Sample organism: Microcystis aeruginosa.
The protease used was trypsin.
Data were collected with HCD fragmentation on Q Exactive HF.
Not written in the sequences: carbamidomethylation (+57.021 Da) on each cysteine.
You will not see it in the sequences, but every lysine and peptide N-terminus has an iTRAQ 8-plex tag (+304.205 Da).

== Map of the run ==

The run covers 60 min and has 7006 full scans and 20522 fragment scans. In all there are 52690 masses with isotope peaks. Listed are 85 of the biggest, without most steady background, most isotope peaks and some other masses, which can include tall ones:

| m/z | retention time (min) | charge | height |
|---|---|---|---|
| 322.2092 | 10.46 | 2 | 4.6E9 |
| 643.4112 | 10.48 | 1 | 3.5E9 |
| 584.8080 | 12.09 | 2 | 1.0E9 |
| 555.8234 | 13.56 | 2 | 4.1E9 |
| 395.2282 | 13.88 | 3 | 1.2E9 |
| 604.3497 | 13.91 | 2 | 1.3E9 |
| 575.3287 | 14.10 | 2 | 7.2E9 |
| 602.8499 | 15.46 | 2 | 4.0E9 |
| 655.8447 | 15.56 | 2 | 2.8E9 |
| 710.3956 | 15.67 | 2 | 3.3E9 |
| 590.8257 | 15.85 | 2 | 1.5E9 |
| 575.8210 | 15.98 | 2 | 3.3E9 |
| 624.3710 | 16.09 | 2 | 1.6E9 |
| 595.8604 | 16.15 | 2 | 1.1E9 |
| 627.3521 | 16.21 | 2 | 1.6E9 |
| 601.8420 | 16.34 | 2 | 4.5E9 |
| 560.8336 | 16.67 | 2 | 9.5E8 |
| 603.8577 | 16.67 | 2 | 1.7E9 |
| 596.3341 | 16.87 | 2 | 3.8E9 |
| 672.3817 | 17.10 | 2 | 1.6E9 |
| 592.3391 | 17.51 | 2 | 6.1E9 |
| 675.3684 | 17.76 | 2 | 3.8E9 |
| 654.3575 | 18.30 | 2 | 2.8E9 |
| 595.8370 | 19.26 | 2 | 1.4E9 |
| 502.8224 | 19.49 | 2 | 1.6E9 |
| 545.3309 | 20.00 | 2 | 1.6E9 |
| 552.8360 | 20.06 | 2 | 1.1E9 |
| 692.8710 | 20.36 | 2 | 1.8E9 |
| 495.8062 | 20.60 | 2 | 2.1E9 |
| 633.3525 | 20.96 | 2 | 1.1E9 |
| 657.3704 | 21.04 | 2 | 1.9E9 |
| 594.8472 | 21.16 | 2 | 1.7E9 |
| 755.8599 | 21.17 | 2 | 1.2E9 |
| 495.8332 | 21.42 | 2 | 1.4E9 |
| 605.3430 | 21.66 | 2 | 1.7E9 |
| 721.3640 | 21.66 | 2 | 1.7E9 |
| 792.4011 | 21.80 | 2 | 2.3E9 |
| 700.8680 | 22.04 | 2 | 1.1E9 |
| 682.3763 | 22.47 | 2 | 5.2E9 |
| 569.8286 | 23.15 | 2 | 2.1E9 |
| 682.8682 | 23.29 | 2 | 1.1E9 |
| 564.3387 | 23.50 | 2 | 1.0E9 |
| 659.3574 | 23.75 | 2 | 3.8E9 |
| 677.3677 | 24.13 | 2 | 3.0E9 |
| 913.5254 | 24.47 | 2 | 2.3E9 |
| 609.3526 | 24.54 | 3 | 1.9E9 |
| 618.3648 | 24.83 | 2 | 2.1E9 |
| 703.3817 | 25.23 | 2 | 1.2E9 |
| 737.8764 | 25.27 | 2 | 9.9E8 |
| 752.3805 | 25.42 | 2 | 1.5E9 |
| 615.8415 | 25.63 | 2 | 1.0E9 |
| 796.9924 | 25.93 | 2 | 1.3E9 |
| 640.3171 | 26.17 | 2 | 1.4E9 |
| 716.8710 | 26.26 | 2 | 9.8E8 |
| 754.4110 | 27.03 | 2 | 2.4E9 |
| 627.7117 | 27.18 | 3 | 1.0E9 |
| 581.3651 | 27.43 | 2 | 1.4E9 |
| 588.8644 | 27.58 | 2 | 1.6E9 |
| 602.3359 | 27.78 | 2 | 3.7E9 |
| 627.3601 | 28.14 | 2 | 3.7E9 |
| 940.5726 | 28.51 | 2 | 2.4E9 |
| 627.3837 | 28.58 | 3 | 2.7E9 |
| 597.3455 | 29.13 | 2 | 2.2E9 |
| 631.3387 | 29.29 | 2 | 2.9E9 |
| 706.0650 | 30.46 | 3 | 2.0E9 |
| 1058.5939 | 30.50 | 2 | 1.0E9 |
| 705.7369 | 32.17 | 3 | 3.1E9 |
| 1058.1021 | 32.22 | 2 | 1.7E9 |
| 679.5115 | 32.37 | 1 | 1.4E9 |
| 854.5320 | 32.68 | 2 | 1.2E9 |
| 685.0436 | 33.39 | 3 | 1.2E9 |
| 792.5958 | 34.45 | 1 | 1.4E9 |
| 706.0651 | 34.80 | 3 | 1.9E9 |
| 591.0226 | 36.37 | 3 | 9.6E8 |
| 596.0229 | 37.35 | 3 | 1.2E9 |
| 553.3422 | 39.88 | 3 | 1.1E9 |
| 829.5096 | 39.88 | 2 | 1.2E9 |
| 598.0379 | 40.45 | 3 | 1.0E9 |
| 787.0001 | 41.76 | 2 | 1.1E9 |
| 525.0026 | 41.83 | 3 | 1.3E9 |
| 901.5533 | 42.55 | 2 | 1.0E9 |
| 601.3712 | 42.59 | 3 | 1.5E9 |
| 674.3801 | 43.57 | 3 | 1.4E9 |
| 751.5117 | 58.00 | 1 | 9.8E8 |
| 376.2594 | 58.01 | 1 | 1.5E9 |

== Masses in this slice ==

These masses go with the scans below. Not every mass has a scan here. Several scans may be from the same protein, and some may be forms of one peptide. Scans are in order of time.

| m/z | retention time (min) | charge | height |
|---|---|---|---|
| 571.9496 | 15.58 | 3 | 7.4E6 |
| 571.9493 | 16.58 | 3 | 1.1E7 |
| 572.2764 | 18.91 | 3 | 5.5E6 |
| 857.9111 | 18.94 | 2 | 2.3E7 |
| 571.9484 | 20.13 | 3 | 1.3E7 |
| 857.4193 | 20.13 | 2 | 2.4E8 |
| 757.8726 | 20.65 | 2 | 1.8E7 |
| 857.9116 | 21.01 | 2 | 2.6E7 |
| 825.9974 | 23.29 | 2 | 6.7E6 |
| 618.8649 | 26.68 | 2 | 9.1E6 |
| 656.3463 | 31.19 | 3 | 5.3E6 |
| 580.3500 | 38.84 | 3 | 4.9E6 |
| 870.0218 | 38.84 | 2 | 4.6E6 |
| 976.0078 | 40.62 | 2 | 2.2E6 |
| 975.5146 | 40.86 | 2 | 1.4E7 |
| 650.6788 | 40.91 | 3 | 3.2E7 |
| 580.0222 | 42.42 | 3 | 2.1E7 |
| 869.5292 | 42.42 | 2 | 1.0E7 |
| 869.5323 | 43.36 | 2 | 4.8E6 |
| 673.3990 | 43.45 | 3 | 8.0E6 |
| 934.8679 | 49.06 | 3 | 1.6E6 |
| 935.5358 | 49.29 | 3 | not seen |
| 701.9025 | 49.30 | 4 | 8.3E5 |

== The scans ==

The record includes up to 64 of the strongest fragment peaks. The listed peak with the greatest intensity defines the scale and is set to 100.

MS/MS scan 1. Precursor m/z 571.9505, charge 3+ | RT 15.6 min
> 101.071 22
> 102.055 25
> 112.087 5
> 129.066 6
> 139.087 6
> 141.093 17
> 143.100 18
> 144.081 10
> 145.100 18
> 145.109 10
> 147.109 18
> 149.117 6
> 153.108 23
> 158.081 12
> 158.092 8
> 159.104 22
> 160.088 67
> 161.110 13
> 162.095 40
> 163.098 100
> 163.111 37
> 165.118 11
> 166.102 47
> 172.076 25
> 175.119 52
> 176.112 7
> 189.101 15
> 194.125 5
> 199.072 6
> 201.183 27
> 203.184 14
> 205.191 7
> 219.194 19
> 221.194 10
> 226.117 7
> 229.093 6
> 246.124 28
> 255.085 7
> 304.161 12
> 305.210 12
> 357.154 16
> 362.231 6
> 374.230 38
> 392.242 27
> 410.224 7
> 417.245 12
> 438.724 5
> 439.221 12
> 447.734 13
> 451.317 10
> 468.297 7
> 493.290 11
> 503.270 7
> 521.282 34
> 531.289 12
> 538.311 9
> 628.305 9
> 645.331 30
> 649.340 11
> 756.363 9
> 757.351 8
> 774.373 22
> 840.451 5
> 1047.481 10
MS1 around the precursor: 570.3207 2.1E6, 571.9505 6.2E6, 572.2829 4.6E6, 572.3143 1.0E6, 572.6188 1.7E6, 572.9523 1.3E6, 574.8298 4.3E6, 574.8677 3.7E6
Labelled peaks: 175.119 -> y1+ +R, 304.161 -> y2+ +E, 417.245 -> y3+ +L, 531.289 -> y4+ +N, 645.331 -> y5+ +N, 774.373 -> y6+ +E, 392.242 -> b1+ +S, 521.282 -> b2+ +E, 649.340 -> b3+ +Q, 158.092 -> y1-NH3+, 628.305 -> y5-NH3+, 756.363 -> y6-H2O+, 757.351 -> y6-NH3+, 1047.481 -> y9-H2O+, 493.290 -> a2+, 101.071 -> Imm-Q, 102.055 -> Imm-E, 112.087 -> Imm-R-NH3, 305.210 -> intact tag
Peptide candidates:
1. SEQGSFENNLER (firm, 99%)
Protein: Phasin family protein (MAE_54370, B0JGJ3)

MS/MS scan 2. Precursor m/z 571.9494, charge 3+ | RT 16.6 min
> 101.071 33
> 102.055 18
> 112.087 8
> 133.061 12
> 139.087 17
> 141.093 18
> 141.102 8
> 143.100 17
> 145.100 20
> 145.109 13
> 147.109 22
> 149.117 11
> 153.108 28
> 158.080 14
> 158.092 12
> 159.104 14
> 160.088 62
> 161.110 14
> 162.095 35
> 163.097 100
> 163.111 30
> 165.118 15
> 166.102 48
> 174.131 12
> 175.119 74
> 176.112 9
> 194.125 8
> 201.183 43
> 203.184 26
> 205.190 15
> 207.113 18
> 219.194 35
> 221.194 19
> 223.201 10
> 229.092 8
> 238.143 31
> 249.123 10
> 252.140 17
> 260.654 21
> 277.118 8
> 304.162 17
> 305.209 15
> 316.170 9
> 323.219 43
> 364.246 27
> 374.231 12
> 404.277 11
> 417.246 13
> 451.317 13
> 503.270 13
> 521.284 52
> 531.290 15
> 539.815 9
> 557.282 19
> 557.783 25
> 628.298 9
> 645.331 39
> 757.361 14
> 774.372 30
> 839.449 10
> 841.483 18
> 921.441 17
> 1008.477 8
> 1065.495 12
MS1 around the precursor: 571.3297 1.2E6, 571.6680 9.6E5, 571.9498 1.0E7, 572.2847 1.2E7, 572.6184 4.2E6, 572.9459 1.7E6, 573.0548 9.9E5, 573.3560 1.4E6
The same precursor as scan 1. The peaks in common include scan 1's b2+, y1+, y2+, y3+, y4+, y5+ and y6+.
Labelled peaks: 175.119 -> y1+ +R, 304.162 -> y2+ +E, 417.246 -> y3+ +L, 531.290 -> y4+ +N, 645.331 -> y5+ +N, 774.372 -> y6+ +E, 921.441 -> y7+ +F, 1008.477 -> y8+ +S, 1065.495 -> y9+ +G, 521.284 -> b2+ +SE, 158.092 -> y1-NH3+, 628.298 -> y5-NH3+, 364.246 -> a1+, 101.071 -> Imm-Q, 102.055 -> Imm-E, 112.087 -> Imm-R-NH3
Peptide candidates:
1. SEQGSFENNLER (firm, 99%)
Protein: Phasin family protein (MAE_54370, B0JGJ3)

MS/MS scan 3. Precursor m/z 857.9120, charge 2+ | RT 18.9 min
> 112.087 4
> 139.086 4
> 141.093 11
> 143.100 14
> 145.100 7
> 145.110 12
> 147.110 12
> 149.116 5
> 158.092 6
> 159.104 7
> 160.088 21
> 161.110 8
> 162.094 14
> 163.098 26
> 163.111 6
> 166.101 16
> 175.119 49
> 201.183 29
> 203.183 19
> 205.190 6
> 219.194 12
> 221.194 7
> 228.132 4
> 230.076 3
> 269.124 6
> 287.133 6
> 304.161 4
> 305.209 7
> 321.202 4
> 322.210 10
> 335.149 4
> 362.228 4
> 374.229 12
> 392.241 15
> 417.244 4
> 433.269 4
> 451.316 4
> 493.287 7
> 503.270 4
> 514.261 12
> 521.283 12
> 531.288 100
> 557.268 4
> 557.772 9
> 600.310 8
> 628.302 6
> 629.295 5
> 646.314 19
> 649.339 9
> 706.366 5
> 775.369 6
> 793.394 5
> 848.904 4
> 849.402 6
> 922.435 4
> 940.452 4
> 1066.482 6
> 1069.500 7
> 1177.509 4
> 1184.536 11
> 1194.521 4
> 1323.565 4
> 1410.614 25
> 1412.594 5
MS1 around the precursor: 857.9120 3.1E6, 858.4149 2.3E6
Against scan 1, this peptide measures about 0.98 Da heavier. The peaks in common include that scan's b1+, b2+, b3+, y1+, y2+, y3+ and y4+. Moved by the same mass: scan 1's y5+ to 646.314, y6+ to 775.369.
Labelled peaks: 175.119 -> y1+ +R, 304.161 -> y2+ +E, 417.244 -> y3+ +L, 531.288 -> y4+ +N, 646.314 -> y5+ +N(+0.98), 775.369 -> y6+ +E, 922.435 -> y7+ +F, 1066.482 -> y9+ +GS, 1194.521 -> y10+ +Q, 1323.565 -> y11+ +E, 392.241 -> b1+ +S, 521.283 -> b2+ +E, 649.339 -> b3+ +Q, 706.366 -> b4+ +G, 793.394 -> b5+ +S, 940.452 -> b6+ +F, 1069.500 -> b7+ +E, 1184.536 -> b8+ +N(+0.98), 158.092 -> y1-NH3+, 287.133 -> y2-NH3+, 514.261 -> y4-NH3+, 628.302 -> y5-H2O+, 629.295 -> y5-NH3+, 1177.509 -> y10-NH3+, 503.270 -> b2-H2O+, 493.287 -> a2+, 848.904 -> precursor-H2O++, 849.402 -> precursor-NH3++, 228.132 -> int NL, 230.076 -> int N(+0.98)N, 112.087 -> Imm-R-NH3
Peptide candidates:
1. SEQGSFEN(+0.98)NLER (firm, 99%)
Protein: Phasin family protein (MAE_54370, B0JGJ3)

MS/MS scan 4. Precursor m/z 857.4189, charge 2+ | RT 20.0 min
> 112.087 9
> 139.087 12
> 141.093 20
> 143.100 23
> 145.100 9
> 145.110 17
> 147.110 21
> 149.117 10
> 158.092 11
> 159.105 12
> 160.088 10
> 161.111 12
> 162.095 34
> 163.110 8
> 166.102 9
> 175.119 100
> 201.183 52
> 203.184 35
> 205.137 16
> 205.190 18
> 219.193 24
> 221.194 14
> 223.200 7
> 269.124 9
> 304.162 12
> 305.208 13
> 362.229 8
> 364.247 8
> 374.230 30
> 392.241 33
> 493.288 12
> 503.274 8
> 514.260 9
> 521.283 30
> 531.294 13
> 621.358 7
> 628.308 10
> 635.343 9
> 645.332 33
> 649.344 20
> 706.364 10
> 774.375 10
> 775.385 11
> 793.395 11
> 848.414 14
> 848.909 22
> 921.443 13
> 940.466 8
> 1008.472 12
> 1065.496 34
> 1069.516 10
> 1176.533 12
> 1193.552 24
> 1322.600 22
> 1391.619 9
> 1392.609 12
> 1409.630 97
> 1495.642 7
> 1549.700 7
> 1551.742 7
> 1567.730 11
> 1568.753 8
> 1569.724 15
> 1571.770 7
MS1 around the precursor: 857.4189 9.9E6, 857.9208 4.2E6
Same neutral mass as scan 2, at another charge, but 3 min later. Shared peaks include that scan's y1+, y2+, y4+, y5+, y6+, y7+, y8+ and y9+.
Labelled peaks: 175.119 -> y1+ +R, 304.162 -> y2+ +E, 531.294 -> y4+ +NL, 645.332 -> y5+ +N, 774.375 -> y6+ +E, 921.443 -> y7+ +F, 1008.472 -> y8+ +S, 1065.496 -> y9+ +G, 1193.552 -> y10+ +Q, 1322.600 -> y11+ +E, 392.241 -> b1+ +S, 521.283 -> b2+ +E, 649.344 -> b3+ +Q, 706.364 -> b4+ +G, 793.395 -> b5+ +S, 940.466 -> b6+ +F, 1069.516 -> b7+ +E, 158.092 -> y1-NH3+, 514.260 -> y4-NH3+, 628.308 -> y5-NH3+, 1176.533 -> y10-NH3+, 503.274 -> b2-H2O+, 775.385 -> b5-H2O+, 364.247 -> a1+, 493.288 -> a2+, 621.358 -> a3+, 848.414 -> precursor-H2O++, 848.909 -> precursor-NH3++, 112.087 -> Imm-R-NH3
Peptide candidates:
1. SEQGSFENNLER (firm, 99%)
Protein: Phasin family protein (MAE_54370, B0JGJ3)

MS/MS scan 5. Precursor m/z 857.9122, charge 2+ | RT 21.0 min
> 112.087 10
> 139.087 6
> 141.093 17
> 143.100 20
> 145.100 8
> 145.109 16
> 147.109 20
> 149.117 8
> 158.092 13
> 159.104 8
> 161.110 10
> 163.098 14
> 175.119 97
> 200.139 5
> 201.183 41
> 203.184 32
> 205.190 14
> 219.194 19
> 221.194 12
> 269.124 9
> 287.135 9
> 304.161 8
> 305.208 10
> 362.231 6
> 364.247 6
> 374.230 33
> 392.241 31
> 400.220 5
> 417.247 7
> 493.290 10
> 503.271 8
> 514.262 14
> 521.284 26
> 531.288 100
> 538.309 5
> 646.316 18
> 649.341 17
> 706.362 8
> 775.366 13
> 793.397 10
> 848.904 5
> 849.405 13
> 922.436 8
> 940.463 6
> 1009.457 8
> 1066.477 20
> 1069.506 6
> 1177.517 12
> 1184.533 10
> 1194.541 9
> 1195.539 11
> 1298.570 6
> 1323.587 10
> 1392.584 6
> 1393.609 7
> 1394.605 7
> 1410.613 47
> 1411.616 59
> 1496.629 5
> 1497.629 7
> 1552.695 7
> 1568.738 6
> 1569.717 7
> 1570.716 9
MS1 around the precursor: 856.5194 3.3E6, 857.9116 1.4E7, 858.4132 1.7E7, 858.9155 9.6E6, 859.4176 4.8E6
The same precursor as scan 3, but 2 min later. Shared peaks include that scan's y3+, y4+, y5+, y6+, y7+, y9+, y10+ and y11+.
Labelled peaks: 175.119 -> y1+ +R, 304.161 -> y2+ +E, 417.247 -> y3+ +L, 531.288 -> y4+ +N, 646.316 -> y5+ +N(+0.98), 775.366 -> y6+ +E, 922.436 -> y7+ +F, 1009.457 -> y8+ +S, 1066.477 -> y9+ +G, 1194.541 -> y10+ +Q, 1323.587 -> y11+ +E, 392.241 -> b1+ +S, 521.284 -> b2+ +E, 649.341 -> b3+ +Q, 706.362 -> b4+ +G, 793.397 -> b5+ +S, 940.463 -> b6+ +F, 1069.506 -> b7+ +E, 1184.533 -> b8+ +N(+0.98), 1298.570 -> b9+ +N, 158.092 -> y1-NH3+, 287.135 -> y2-NH3+, 400.220 -> y3-NH3+, 514.262 -> y4-NH3+, 1177.517 -> y10-NH3+, 503.271 -> b2-H2O+, 364.247 -> a1+, 493.290 -> a2+, 848.904 -> precursor-H2O++, 849.405 -> precursor-NH3++, 112.087 -> Imm-R-NH3, 1195.539 -> y10+ isotope
Peptide candidates:
1. SEQGSFEN(+0.98)NLER (firm, 99%)
Protein: Phasin family protein (MAE_54370, B0JGJ3)

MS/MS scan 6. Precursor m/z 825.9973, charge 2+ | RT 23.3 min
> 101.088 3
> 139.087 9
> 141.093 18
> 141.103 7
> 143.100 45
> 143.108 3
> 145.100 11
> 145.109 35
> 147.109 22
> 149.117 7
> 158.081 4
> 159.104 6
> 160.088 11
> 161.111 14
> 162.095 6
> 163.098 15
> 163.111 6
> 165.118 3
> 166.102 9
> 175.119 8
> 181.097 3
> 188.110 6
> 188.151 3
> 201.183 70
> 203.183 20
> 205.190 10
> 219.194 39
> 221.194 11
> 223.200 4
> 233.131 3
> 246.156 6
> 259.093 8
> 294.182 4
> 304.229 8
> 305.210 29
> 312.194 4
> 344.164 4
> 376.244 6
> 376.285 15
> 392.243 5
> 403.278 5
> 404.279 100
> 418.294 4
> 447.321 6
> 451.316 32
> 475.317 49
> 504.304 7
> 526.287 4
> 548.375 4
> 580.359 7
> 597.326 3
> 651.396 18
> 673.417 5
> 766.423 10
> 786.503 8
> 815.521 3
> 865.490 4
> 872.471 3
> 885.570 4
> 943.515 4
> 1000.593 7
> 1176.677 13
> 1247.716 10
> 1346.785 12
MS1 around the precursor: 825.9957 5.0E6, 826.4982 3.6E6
Labelled peaks: 451.316 -> y1+ +K, 580.359 -> y2+ +E, 651.396 -> y3+ +A, 766.423 -> y4+ +D, 865.490 -> y5+ +V, 1176.677 -> y8+ +PTL, 1247.716 -> y9+ +A, 404.279 -> b1+ +V, 475.317 -> b2+ +A, 673.417 -> b4+ +PT, 786.503 -> b5+ +L, 885.570 -> b6+ +V, 1000.593 -> b7+ +D, 376.285 -> a1+, 447.321 -> a2+, 526.287 -> int PTLVD, 597.326 -> int PTLVDA, 305.210 -> intact tag
Peptide candidates:
1. VAPTLVDAEK (firm, 99%)
Protein: Tritium exchange subunit (MAE_45040, B0JTM3)

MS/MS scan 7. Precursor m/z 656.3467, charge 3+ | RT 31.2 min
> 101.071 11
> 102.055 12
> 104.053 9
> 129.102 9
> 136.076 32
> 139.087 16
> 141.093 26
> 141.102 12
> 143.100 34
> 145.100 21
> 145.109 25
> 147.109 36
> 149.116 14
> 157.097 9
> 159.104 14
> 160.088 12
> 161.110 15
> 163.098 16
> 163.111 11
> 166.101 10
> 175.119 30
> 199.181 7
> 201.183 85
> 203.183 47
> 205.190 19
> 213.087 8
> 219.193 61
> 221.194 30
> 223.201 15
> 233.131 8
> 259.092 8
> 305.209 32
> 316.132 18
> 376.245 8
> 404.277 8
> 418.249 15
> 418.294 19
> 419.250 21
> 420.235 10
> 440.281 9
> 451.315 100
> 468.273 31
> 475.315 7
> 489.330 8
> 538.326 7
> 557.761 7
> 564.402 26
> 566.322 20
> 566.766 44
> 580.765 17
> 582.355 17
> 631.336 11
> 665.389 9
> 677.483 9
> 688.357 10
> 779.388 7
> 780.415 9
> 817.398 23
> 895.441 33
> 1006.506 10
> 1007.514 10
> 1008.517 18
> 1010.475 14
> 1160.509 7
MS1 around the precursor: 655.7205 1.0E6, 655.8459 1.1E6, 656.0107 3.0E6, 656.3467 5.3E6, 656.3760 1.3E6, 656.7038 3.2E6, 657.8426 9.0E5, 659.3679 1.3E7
Labelled peaks: 451.315 -> y1+ +K, 582.355 -> y2+ +M, 419.250 -> b1+ +N, 566.322 -> b2+ +F, 665.389 -> b3+ +V, 780.415 -> b4+ +D, 895.441 -> b5+ +D, 1008.517 -> b6+ +L, 538.326 -> a2+, 101.071 -> Imm-Q, 104.053 -> Imm-M, 305.209 -> intact tag
Peptide candidates:
1. NFVDDLM(+15.99)TQMK with an M+1 precursor (firm, 98%)
Protein: Phasin family protein (MAE_54370, B0JGJ3)

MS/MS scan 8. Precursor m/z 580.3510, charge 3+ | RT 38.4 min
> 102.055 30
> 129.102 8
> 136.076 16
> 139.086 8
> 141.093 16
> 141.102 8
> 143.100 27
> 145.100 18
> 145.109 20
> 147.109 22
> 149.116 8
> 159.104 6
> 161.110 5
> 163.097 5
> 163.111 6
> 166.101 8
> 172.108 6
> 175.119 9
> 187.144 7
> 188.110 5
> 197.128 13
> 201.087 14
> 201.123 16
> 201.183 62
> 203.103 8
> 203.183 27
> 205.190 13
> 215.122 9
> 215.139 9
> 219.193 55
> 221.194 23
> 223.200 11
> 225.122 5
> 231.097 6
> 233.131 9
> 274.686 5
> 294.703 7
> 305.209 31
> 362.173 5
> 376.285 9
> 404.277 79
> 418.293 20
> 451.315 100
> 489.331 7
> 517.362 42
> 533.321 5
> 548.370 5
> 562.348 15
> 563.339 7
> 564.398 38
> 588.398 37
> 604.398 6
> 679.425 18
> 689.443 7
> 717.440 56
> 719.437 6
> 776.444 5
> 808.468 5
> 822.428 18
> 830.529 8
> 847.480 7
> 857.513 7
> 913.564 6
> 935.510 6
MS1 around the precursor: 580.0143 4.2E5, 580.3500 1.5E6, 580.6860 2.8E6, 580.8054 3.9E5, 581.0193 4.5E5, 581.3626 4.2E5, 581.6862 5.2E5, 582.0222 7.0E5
Labelled peaks: 451.315 -> y1+ +K, 564.398 -> y2+ +L, 679.425 -> y3+ +N(+0.98), 808.468 -> y4+ +E, 404.277 -> b1+ +V, 517.362 -> b2+ +I, 588.398 -> b3+ +A, 717.440 -> b4+ +E, 830.529 -> b5+ +L, 913.564 -> b6-H2O+, 376.285 -> a1+, 689.443 -> a4+, 102.055 -> Imm-E, 305.209 -> intact tag
Peptide candidates:
1. VIAELTEN(+0.98)LK (firm, 99%)
Protein: Tritium exchange subunit (MAE_45040, B0JTM3)

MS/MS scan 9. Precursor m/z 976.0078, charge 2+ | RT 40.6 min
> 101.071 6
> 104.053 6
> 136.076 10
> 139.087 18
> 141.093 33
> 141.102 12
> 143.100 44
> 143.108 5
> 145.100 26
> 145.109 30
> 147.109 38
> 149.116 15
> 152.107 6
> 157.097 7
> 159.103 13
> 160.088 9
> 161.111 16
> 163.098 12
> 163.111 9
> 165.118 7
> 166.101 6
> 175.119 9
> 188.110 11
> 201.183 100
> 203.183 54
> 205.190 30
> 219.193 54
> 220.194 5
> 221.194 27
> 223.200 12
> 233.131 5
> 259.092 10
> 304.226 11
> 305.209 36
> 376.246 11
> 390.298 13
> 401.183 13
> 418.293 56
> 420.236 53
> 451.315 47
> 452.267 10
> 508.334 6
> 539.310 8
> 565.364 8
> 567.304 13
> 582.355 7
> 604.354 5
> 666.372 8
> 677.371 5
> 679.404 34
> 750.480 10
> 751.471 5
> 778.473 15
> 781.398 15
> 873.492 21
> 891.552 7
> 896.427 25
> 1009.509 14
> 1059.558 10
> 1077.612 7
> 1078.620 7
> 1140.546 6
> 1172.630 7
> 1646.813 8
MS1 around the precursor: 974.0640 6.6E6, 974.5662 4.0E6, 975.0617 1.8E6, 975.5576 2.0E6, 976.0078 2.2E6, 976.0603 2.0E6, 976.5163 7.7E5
Labelled peaks: 451.315 -> y1+ +K, 582.355 -> y2+ +M, 420.236 -> b1+ +N(+0.98), 567.304 -> b2+ +F, 666.372 -> b3+ +V, 781.398 -> b4+ +D, 896.427 -> b5+ +D, 1009.509 -> b6+ +L, 1140.546 -> b7+ +M, 539.310 -> a2+, 101.071 -> Imm-Q, 104.053 -> Imm-M, 305.209 -> intact tag
Peptide candidates:
1. N(+0.98)FVDDLMTQMK (firm, 99%)
Protein: Phasin family protein (MAE_54370, B0JGJ3)

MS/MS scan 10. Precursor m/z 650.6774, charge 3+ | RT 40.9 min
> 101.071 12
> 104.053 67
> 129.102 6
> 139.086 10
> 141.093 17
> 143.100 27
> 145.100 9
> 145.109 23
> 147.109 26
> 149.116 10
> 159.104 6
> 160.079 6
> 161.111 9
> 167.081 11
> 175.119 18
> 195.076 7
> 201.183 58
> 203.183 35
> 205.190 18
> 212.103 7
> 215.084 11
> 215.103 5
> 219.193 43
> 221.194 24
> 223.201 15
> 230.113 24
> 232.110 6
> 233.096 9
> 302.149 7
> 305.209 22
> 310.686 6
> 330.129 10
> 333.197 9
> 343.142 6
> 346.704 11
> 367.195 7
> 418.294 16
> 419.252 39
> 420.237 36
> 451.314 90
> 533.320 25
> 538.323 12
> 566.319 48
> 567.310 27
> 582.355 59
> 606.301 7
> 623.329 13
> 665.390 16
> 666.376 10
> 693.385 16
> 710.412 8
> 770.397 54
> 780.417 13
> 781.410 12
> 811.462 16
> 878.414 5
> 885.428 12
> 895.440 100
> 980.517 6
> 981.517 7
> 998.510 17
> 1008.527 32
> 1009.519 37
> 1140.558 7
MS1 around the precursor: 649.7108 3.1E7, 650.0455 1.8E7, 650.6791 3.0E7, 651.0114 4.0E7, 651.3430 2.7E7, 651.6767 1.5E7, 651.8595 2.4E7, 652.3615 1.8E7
Compared with scan 9, this peptide measures about 0.99 Da lighter. Shared peaks include scan 9's y1+ and y2+. Moved by the same mass: scan 9's b1+ to 419.252, b2+ to 566.319, b3+ to 665.390, b4+ to 780.417, b5+ to 895.440.
Labelled peaks: 451.314 -> y1+ +K, 582.355 -> y2+ +M, 710.412 -> y3+ +Q, 811.462 -> y4+ +T, 419.252 -> b1+ +N, 566.319 -> b2+ +F, 665.390 -> b3+ +V, 780.417 -> b4+ +D, 895.440 -> b5+ +D, 1008.527 -> b6+ +L, 693.385 -> y3-NH3+, 878.414 -> b5-NH3+, 538.323 -> a2+, 330.129 -> int VDD, 101.071 -> Imm-Q, 104.053 -> Imm-M, 305.209 -> intact tag
Peptide candidates:
1. NFVDDLMTQMK (firm, 99%)
Protein: Phasin family protein (MAE_54370, B0JGJ3)

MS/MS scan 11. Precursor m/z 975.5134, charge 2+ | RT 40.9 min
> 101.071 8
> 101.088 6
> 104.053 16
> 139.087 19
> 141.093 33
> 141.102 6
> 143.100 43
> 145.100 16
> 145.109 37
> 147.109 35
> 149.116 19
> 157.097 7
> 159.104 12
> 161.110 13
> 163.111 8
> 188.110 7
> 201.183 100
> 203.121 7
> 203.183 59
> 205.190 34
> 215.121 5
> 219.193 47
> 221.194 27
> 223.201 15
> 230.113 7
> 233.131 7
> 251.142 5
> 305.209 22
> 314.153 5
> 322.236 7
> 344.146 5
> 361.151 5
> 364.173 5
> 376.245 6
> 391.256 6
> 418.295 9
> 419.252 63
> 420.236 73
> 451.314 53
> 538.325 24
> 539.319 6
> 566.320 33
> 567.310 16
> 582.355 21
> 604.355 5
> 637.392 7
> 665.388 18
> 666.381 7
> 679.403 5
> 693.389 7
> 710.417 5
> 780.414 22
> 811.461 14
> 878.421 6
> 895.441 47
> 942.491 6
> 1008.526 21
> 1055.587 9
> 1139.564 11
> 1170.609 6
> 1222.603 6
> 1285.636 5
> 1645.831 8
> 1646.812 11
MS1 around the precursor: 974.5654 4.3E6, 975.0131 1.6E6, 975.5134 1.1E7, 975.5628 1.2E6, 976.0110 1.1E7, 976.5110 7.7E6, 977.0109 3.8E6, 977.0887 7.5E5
Same neutral mass as scan 10, in a different charge state and at about the same time. The peaks in common include scan 10's b3+, b4+, b5+, b6+, y1+, y2+, y3+ and y4+.
Labelled peaks: 451.314 -> y1+ +K, 582.355 -> y2+ +M, 710.417 -> y3+ +Q, 811.461 -> y4+ +T, 942.491 -> y5+ +M, 1055.587 -> y6+ +L, 1170.609 -> y7+ +D, 1285.636 -> y8+ +D, 419.252 -> b1+ +N, 566.320 -> b2+ +F, 665.388 -> b3+ +V, 780.414 -> b4+ +D, 895.441 -> b5+ +D, 1008.526 -> b6+ +L, 1139.564 -> b7+ +M, 693.389 -> y3-NH3+, 878.421 -> b5-NH3+, 1222.603 -> b8-H2O+, 391.256 -> a1+, 538.325 -> a2+, 637.392 -> a3+, 344.146 -> int DDL, 361.151 -> int MTQ, 101.071 -> Imm-Q, 104.053 -> Imm-M, 305.209 -> intact tag
Peptide candidates:
1. NFVDDLMTQMK (firm, 99%)
Protein: Phasin family protein (MAE_54370, B0JGJ3)

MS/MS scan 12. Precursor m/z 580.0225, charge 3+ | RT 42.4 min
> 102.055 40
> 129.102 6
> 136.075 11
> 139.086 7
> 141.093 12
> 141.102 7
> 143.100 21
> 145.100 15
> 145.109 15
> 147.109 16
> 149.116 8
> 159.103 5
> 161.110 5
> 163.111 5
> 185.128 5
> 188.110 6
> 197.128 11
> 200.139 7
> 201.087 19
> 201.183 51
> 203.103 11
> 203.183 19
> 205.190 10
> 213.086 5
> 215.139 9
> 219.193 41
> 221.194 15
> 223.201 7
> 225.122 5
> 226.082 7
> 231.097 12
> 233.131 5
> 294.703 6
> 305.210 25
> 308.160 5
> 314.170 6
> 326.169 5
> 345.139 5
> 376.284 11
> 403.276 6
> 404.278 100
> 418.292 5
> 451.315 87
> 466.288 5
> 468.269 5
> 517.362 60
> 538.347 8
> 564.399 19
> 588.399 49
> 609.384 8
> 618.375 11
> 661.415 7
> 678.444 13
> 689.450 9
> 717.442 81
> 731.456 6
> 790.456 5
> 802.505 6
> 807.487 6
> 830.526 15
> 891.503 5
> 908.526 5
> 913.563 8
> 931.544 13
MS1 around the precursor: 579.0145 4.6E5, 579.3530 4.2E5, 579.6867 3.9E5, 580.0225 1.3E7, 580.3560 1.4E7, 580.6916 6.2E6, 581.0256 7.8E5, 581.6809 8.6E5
Relative to scan 8, the neutral mass is about 0.99 Da lighter. Recurring here: scan 8's b1+, b2+, b3+, b4+, b5+, y1+ and y2+. Moved by the same mass: that scan's y3+ to 678.444, y4+ to 807.487.
Labelled peaks: 451.315 -> y1+ +K, 564.399 -> y2+ +L, 678.444 -> y3+ +N, 807.487 -> y4+ +E, 908.526 -> y5+ +T, 404.278 -> b1+ +V, 517.362 -> b2+ +I, 588.399 -> b3+ +A, 717.442 -> b4+ +E, 830.526 -> b5+ +L, 661.415 -> y3-NH3+, 790.456 -> y4-NH3+, 891.503 -> y5-NH3+, 913.563 -> b6-H2O+, 376.284 -> a1+, 689.450 -> a4+, 185.128 -> int IA, 197.128 -> int LT-H2O, 201.087 -> int AE, 203.103 -> int TE-CO, 213.086 -> int TE-H2O, 215.139 -> int LT, 231.097 -> int TE, 314.170 -> int IAE, 345.139 -> int TEN, 102.055 -> Imm-E, 305.210 -> intact tag
Peptide candidates:
1. VIAELTENLK (firm, 99%)
Protein: Tritium exchange subunit (MAE_45040, B0JTM3)

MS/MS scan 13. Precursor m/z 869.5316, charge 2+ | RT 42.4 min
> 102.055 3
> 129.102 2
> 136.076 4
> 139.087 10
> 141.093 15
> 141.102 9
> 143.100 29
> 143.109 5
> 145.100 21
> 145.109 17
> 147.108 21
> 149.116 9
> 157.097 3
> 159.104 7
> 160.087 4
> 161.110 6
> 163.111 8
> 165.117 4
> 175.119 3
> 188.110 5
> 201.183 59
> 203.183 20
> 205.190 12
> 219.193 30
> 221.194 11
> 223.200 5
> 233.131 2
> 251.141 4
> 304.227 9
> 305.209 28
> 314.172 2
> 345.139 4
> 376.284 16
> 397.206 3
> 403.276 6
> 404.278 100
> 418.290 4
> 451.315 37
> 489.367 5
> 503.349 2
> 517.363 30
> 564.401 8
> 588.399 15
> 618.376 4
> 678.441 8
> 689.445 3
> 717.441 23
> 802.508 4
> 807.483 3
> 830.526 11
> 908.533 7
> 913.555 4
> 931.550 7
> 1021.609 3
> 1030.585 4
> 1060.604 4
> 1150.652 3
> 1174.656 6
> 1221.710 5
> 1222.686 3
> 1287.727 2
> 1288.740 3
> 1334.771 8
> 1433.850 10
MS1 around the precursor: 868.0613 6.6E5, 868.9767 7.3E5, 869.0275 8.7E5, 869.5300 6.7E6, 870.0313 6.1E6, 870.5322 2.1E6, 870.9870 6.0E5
Same neutral mass as scan 12, in a different charge state and at about the same time. Recurring here: that scan's b3+, b4+, b5+, y1+, y2+, y3+, y4+ and y5+.
Labelled peaks: 451.315 -> y1+ +K, 564.401 -> y2+ +L, 678.441 -> y3+ +N, 807.483 -> y4+ +E, 908.533 -> y5+ +T, 1021.609 -> y6+ +L, 1150.652 -> y7+ +E, 1221.710 -> y8+ +A, 1334.771 -> y9+ +I, 404.278 -> b1+ +V, 517.363 -> b2+ +I, 588.399 -> b3+ +A, 717.441 -> b4+ +E, 830.526 -> b5+ +L, 1060.604 -> b7+ +TE, 1174.656 -> b8+ +N, 1287.727 -> b9+ +L, 913.555 -> b6-H2O+, 376.284 -> a1+, 489.367 -> a2+, 689.445 -> a4+, 314.172 -> int IAE, 345.139 -> int TEN, 102.055 -> Imm-E, 305.209 -> intact tag
Peptide candidates:
1. VIAELTENLK (firm, 99%)
Protein: Tritium exchange subunit (MAE_45040, B0JTM3)

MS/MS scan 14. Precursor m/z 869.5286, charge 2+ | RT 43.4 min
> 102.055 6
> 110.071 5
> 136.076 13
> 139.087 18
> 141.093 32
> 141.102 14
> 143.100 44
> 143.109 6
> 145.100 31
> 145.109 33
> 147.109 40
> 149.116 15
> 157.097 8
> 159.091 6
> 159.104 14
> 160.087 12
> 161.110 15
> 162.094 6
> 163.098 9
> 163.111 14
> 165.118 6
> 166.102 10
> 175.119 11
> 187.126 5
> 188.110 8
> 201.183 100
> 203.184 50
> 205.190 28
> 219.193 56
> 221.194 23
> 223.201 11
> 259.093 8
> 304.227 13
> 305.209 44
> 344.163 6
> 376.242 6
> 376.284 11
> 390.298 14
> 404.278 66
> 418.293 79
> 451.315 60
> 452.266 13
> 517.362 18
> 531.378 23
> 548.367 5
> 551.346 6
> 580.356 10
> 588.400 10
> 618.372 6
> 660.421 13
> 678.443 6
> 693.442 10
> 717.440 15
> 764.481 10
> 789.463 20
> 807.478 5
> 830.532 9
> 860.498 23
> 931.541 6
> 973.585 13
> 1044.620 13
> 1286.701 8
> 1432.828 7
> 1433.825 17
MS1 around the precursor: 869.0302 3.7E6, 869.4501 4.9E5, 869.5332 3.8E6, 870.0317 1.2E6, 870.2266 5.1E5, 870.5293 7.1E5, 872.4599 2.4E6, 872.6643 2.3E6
Same neutral mass as scan 12, at another charge. The peaks in common include that scan's b1+, b2+, b3+, b4+, b5+, y1+, y3+ and y4+.
Labelled peaks: 451.315 -> y1+ +K, 678.443 -> y3+ +NL, 807.478 -> y4+ +E, 404.278 -> b1+ +V, 517.362 -> b2+ +I, 588.400 -> b3+ +A, 717.440 -> b4+ +E, 830.532 -> b5+ +L, 376.284 -> a1+, 102.055 -> Imm-E, 305.209 -> intact tag
Peptide candidates:
1. VIAELTENLK (good, 95%)
Protein: Tritium exchange subunit (MAE_45040, B0JTM3)
Probable second peptide in the scan: LIEEALALEK/2 at m/z 869.03, with 531.378 -> b2+, 580.356 -> y2+, 660.421 -> b3+, 693.442 -> y3+, 764.481 -> y4+, 789.463 -> b4+, 860.498 -> b5+, 973.585 -> b6+, 1044.620 -> b7+

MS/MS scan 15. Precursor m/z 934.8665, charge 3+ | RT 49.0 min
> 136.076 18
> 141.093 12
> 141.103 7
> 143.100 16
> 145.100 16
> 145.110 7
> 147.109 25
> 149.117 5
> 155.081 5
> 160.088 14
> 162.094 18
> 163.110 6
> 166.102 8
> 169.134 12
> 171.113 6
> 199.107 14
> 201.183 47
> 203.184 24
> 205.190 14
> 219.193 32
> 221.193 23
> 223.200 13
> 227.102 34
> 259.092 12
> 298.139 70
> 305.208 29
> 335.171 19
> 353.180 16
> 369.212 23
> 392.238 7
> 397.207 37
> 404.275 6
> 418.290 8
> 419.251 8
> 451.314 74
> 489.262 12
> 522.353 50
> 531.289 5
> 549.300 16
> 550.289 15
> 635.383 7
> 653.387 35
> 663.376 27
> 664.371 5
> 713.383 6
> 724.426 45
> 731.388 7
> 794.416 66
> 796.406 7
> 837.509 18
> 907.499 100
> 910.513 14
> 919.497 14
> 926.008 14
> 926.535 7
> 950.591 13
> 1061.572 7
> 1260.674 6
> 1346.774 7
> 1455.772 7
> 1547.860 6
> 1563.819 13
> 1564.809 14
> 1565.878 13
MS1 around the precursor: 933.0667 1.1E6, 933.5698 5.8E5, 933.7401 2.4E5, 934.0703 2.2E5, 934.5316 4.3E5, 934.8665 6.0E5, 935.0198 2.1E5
Labelled peaks: 451.314 -> y1+ +K, 522.353 -> y2+ +A, 653.387 -> y3+ +M, 724.426 -> y4+ +A, 837.509 -> y5+ +L, 950.591 -> y6+ +L, 1346.774 -> y10+, 419.251 -> b1+ +N, 550.289 -> b2+ +M, 663.376 -> b3+ +L, 794.416 -> b4+ +M, 907.499 -> b5+ +I, 1061.572 -> b7+ +PG, 1455.772 -> b11+, 635.383 -> a3+, 298.139 -> int PEA, 353.180 -> int PGPT, 397.207 -> int VPEA, 549.300 -> int PGPTPV, 305.208 -> intact tag
Peptide candidates:
1. NMLMIPGPTPVPEAVLLAMAK with an M+1 precursor (firm, 99%)
Protein: Tritium exchange subunit (MAE_45040, B0JTM3)

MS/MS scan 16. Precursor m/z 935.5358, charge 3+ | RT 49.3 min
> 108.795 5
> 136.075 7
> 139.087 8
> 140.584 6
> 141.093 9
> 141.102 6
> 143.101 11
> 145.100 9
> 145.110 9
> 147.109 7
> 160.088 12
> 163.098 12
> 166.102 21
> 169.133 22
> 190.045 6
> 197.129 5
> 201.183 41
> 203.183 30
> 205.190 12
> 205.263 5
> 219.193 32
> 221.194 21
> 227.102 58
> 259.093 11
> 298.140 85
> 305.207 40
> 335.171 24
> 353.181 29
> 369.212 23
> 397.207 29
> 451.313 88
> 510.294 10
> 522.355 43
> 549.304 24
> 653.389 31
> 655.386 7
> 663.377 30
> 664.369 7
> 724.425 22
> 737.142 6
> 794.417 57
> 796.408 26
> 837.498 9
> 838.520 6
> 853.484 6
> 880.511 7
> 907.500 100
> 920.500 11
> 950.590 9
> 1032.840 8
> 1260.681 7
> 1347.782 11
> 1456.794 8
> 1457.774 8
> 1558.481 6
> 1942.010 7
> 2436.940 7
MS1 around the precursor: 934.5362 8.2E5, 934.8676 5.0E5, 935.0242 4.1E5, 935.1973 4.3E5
Labelled peaks: 451.313 -> y1+ +K, 522.355 -> y2+ +A, 653.389 -> y3+ +M, 724.425 -> y4+ +A, 837.498 -> y5+ +L, 950.590 -> y6+ +L, 663.377 -> b3+ +NML, 794.417 -> b4+ +M, 907.500 -> b5+ +I, 298.140 -> int PEA, 353.181 -> int PGPT, 397.207 -> int VPEA
Peptide candidates:
1. NMLMIPGPTPVPEAVLLAMAK with an M+3 precursor (good, 90%)
Protein: Tritium exchange subunit (MAE_45040, B0JTM3)

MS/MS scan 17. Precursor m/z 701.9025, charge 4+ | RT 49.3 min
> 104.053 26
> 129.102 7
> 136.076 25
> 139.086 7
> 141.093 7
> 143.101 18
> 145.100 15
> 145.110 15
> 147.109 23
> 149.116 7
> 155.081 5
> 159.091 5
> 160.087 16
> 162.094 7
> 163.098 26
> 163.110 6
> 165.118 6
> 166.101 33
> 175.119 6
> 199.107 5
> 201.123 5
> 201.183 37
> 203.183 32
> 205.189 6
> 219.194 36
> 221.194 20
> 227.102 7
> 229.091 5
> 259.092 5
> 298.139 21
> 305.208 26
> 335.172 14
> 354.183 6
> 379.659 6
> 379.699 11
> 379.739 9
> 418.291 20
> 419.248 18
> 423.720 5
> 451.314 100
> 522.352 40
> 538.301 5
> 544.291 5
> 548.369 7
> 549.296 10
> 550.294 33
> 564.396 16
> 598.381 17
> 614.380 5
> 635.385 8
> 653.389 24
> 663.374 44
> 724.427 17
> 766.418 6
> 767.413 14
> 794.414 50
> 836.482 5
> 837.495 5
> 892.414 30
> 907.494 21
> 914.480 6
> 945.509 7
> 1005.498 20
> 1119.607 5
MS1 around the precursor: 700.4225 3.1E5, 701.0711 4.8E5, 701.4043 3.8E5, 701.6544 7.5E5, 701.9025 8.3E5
Labelled peaks: 451.314 -> y1+ +K, 522.352 -> y2+ +A, 653.389 -> y3+ +M, 724.427 -> y4+ +A, 419.248 -> b1+ +N, 550.294 -> b2+ +M, 663.374 -> b3+ +L, 794.414 -> b4+ +M, 907.494 -> b5+ +I, 635.385 -> a3+, 766.418 -> a4+, 298.139 -> int PEA, 549.296 -> int PGPTPV, 104.053 -> Imm-M, 305.208 -> intact tag
Peptide candidates:
1. NMLMIPGPTPVPEAVLLAMAK with an M+3 precursor (good, 90%)
Protein: Tritium exchange subunit (MAE_45040, B0JTM3)

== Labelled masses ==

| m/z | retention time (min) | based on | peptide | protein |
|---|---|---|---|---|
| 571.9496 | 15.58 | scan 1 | SEQGSFENNLER | Phasin family protein (B0JGJ3) |
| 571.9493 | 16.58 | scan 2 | SEQGSFENNLER | Phasin family protein (B0JGJ3) |
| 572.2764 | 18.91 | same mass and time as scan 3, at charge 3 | SEQGSFEN(+0.98)NLER | Phasin family protein (B0JGJ3) |
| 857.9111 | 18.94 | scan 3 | SEQGSFEN(+0.98)NLER | Phasin family protein (B0JGJ3) |
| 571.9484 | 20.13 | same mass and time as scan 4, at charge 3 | SEQGSFENNLER | Phasin family protein (B0JGJ3) |
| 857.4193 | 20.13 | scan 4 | SEQGSFENNLER | Phasin family protein (B0JGJ3) |
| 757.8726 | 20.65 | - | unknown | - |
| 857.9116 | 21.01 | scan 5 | SEQGSFEN(+0.98)NLER | Phasin family protein (B0JGJ3) |
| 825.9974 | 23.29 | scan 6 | VAPTLVDAEK | Tritium exchange subunit (B0JTM3) |
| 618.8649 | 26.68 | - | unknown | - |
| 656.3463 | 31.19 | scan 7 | NFVDDLM(+15.99)TQMK with an M+1 precursor | Phasin family protein (B0JGJ3) |
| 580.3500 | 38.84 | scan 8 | VIAELTEN(+0.98)LK | Tritium exchange subunit (B0JTM3) |
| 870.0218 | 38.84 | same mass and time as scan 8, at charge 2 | VIAELTEN(+0.98)LK | Tritium exchange subunit (B0JTM3) |
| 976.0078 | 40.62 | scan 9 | N(+0.98)FVDDLMTQMK | Phasin family protein (B0JGJ3) |
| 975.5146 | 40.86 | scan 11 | NFVDDLMTQMK | Phasin family protein (B0JGJ3) |
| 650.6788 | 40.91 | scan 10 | NFVDDLMTQMK | Phasin family protein (B0JGJ3) |
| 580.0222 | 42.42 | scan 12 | VIAELTENLK | Tritium exchange subunit (B0JTM3) |
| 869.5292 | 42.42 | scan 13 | VIAELTENLK | Tritium exchange subunit (B0JTM3) |
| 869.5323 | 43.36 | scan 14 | VIAELTENLK | Tritium exchange subunit (B0JTM3) |
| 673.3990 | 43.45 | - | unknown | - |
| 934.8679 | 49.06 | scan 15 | NMLMIPGPTPVPEAVLLAMAK with an M+1 precursor | Tritium exchange subunit (B0JTM3) |
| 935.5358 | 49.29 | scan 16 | NMLMIPGPTPVPEAVLLAMAK with an M+3 precursor | Tritium exchange subunit (B0JTM3) |
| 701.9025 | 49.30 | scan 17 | NMLMIPGPTPVPEAVLLAMAK with an M+3 precursor | Tritium exchange subunit (B0JTM3) |

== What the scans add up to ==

- Scans 1, 2, 3, 4, 5, 7, 9, 10 and 11: 2 peptides of Phasin family protein (MAE_54370, B0JGJ3). These scans cover residues 45-67 of its 107 residues.
- Scans 6, 8, 12, 13, 14, 15, 16 and 17: 3 peptides of Tritium exchange subunit (MAE_45040, B0JTM3). These scans cover residues 5-25, 38-47 and 302-311 of its 384 residues.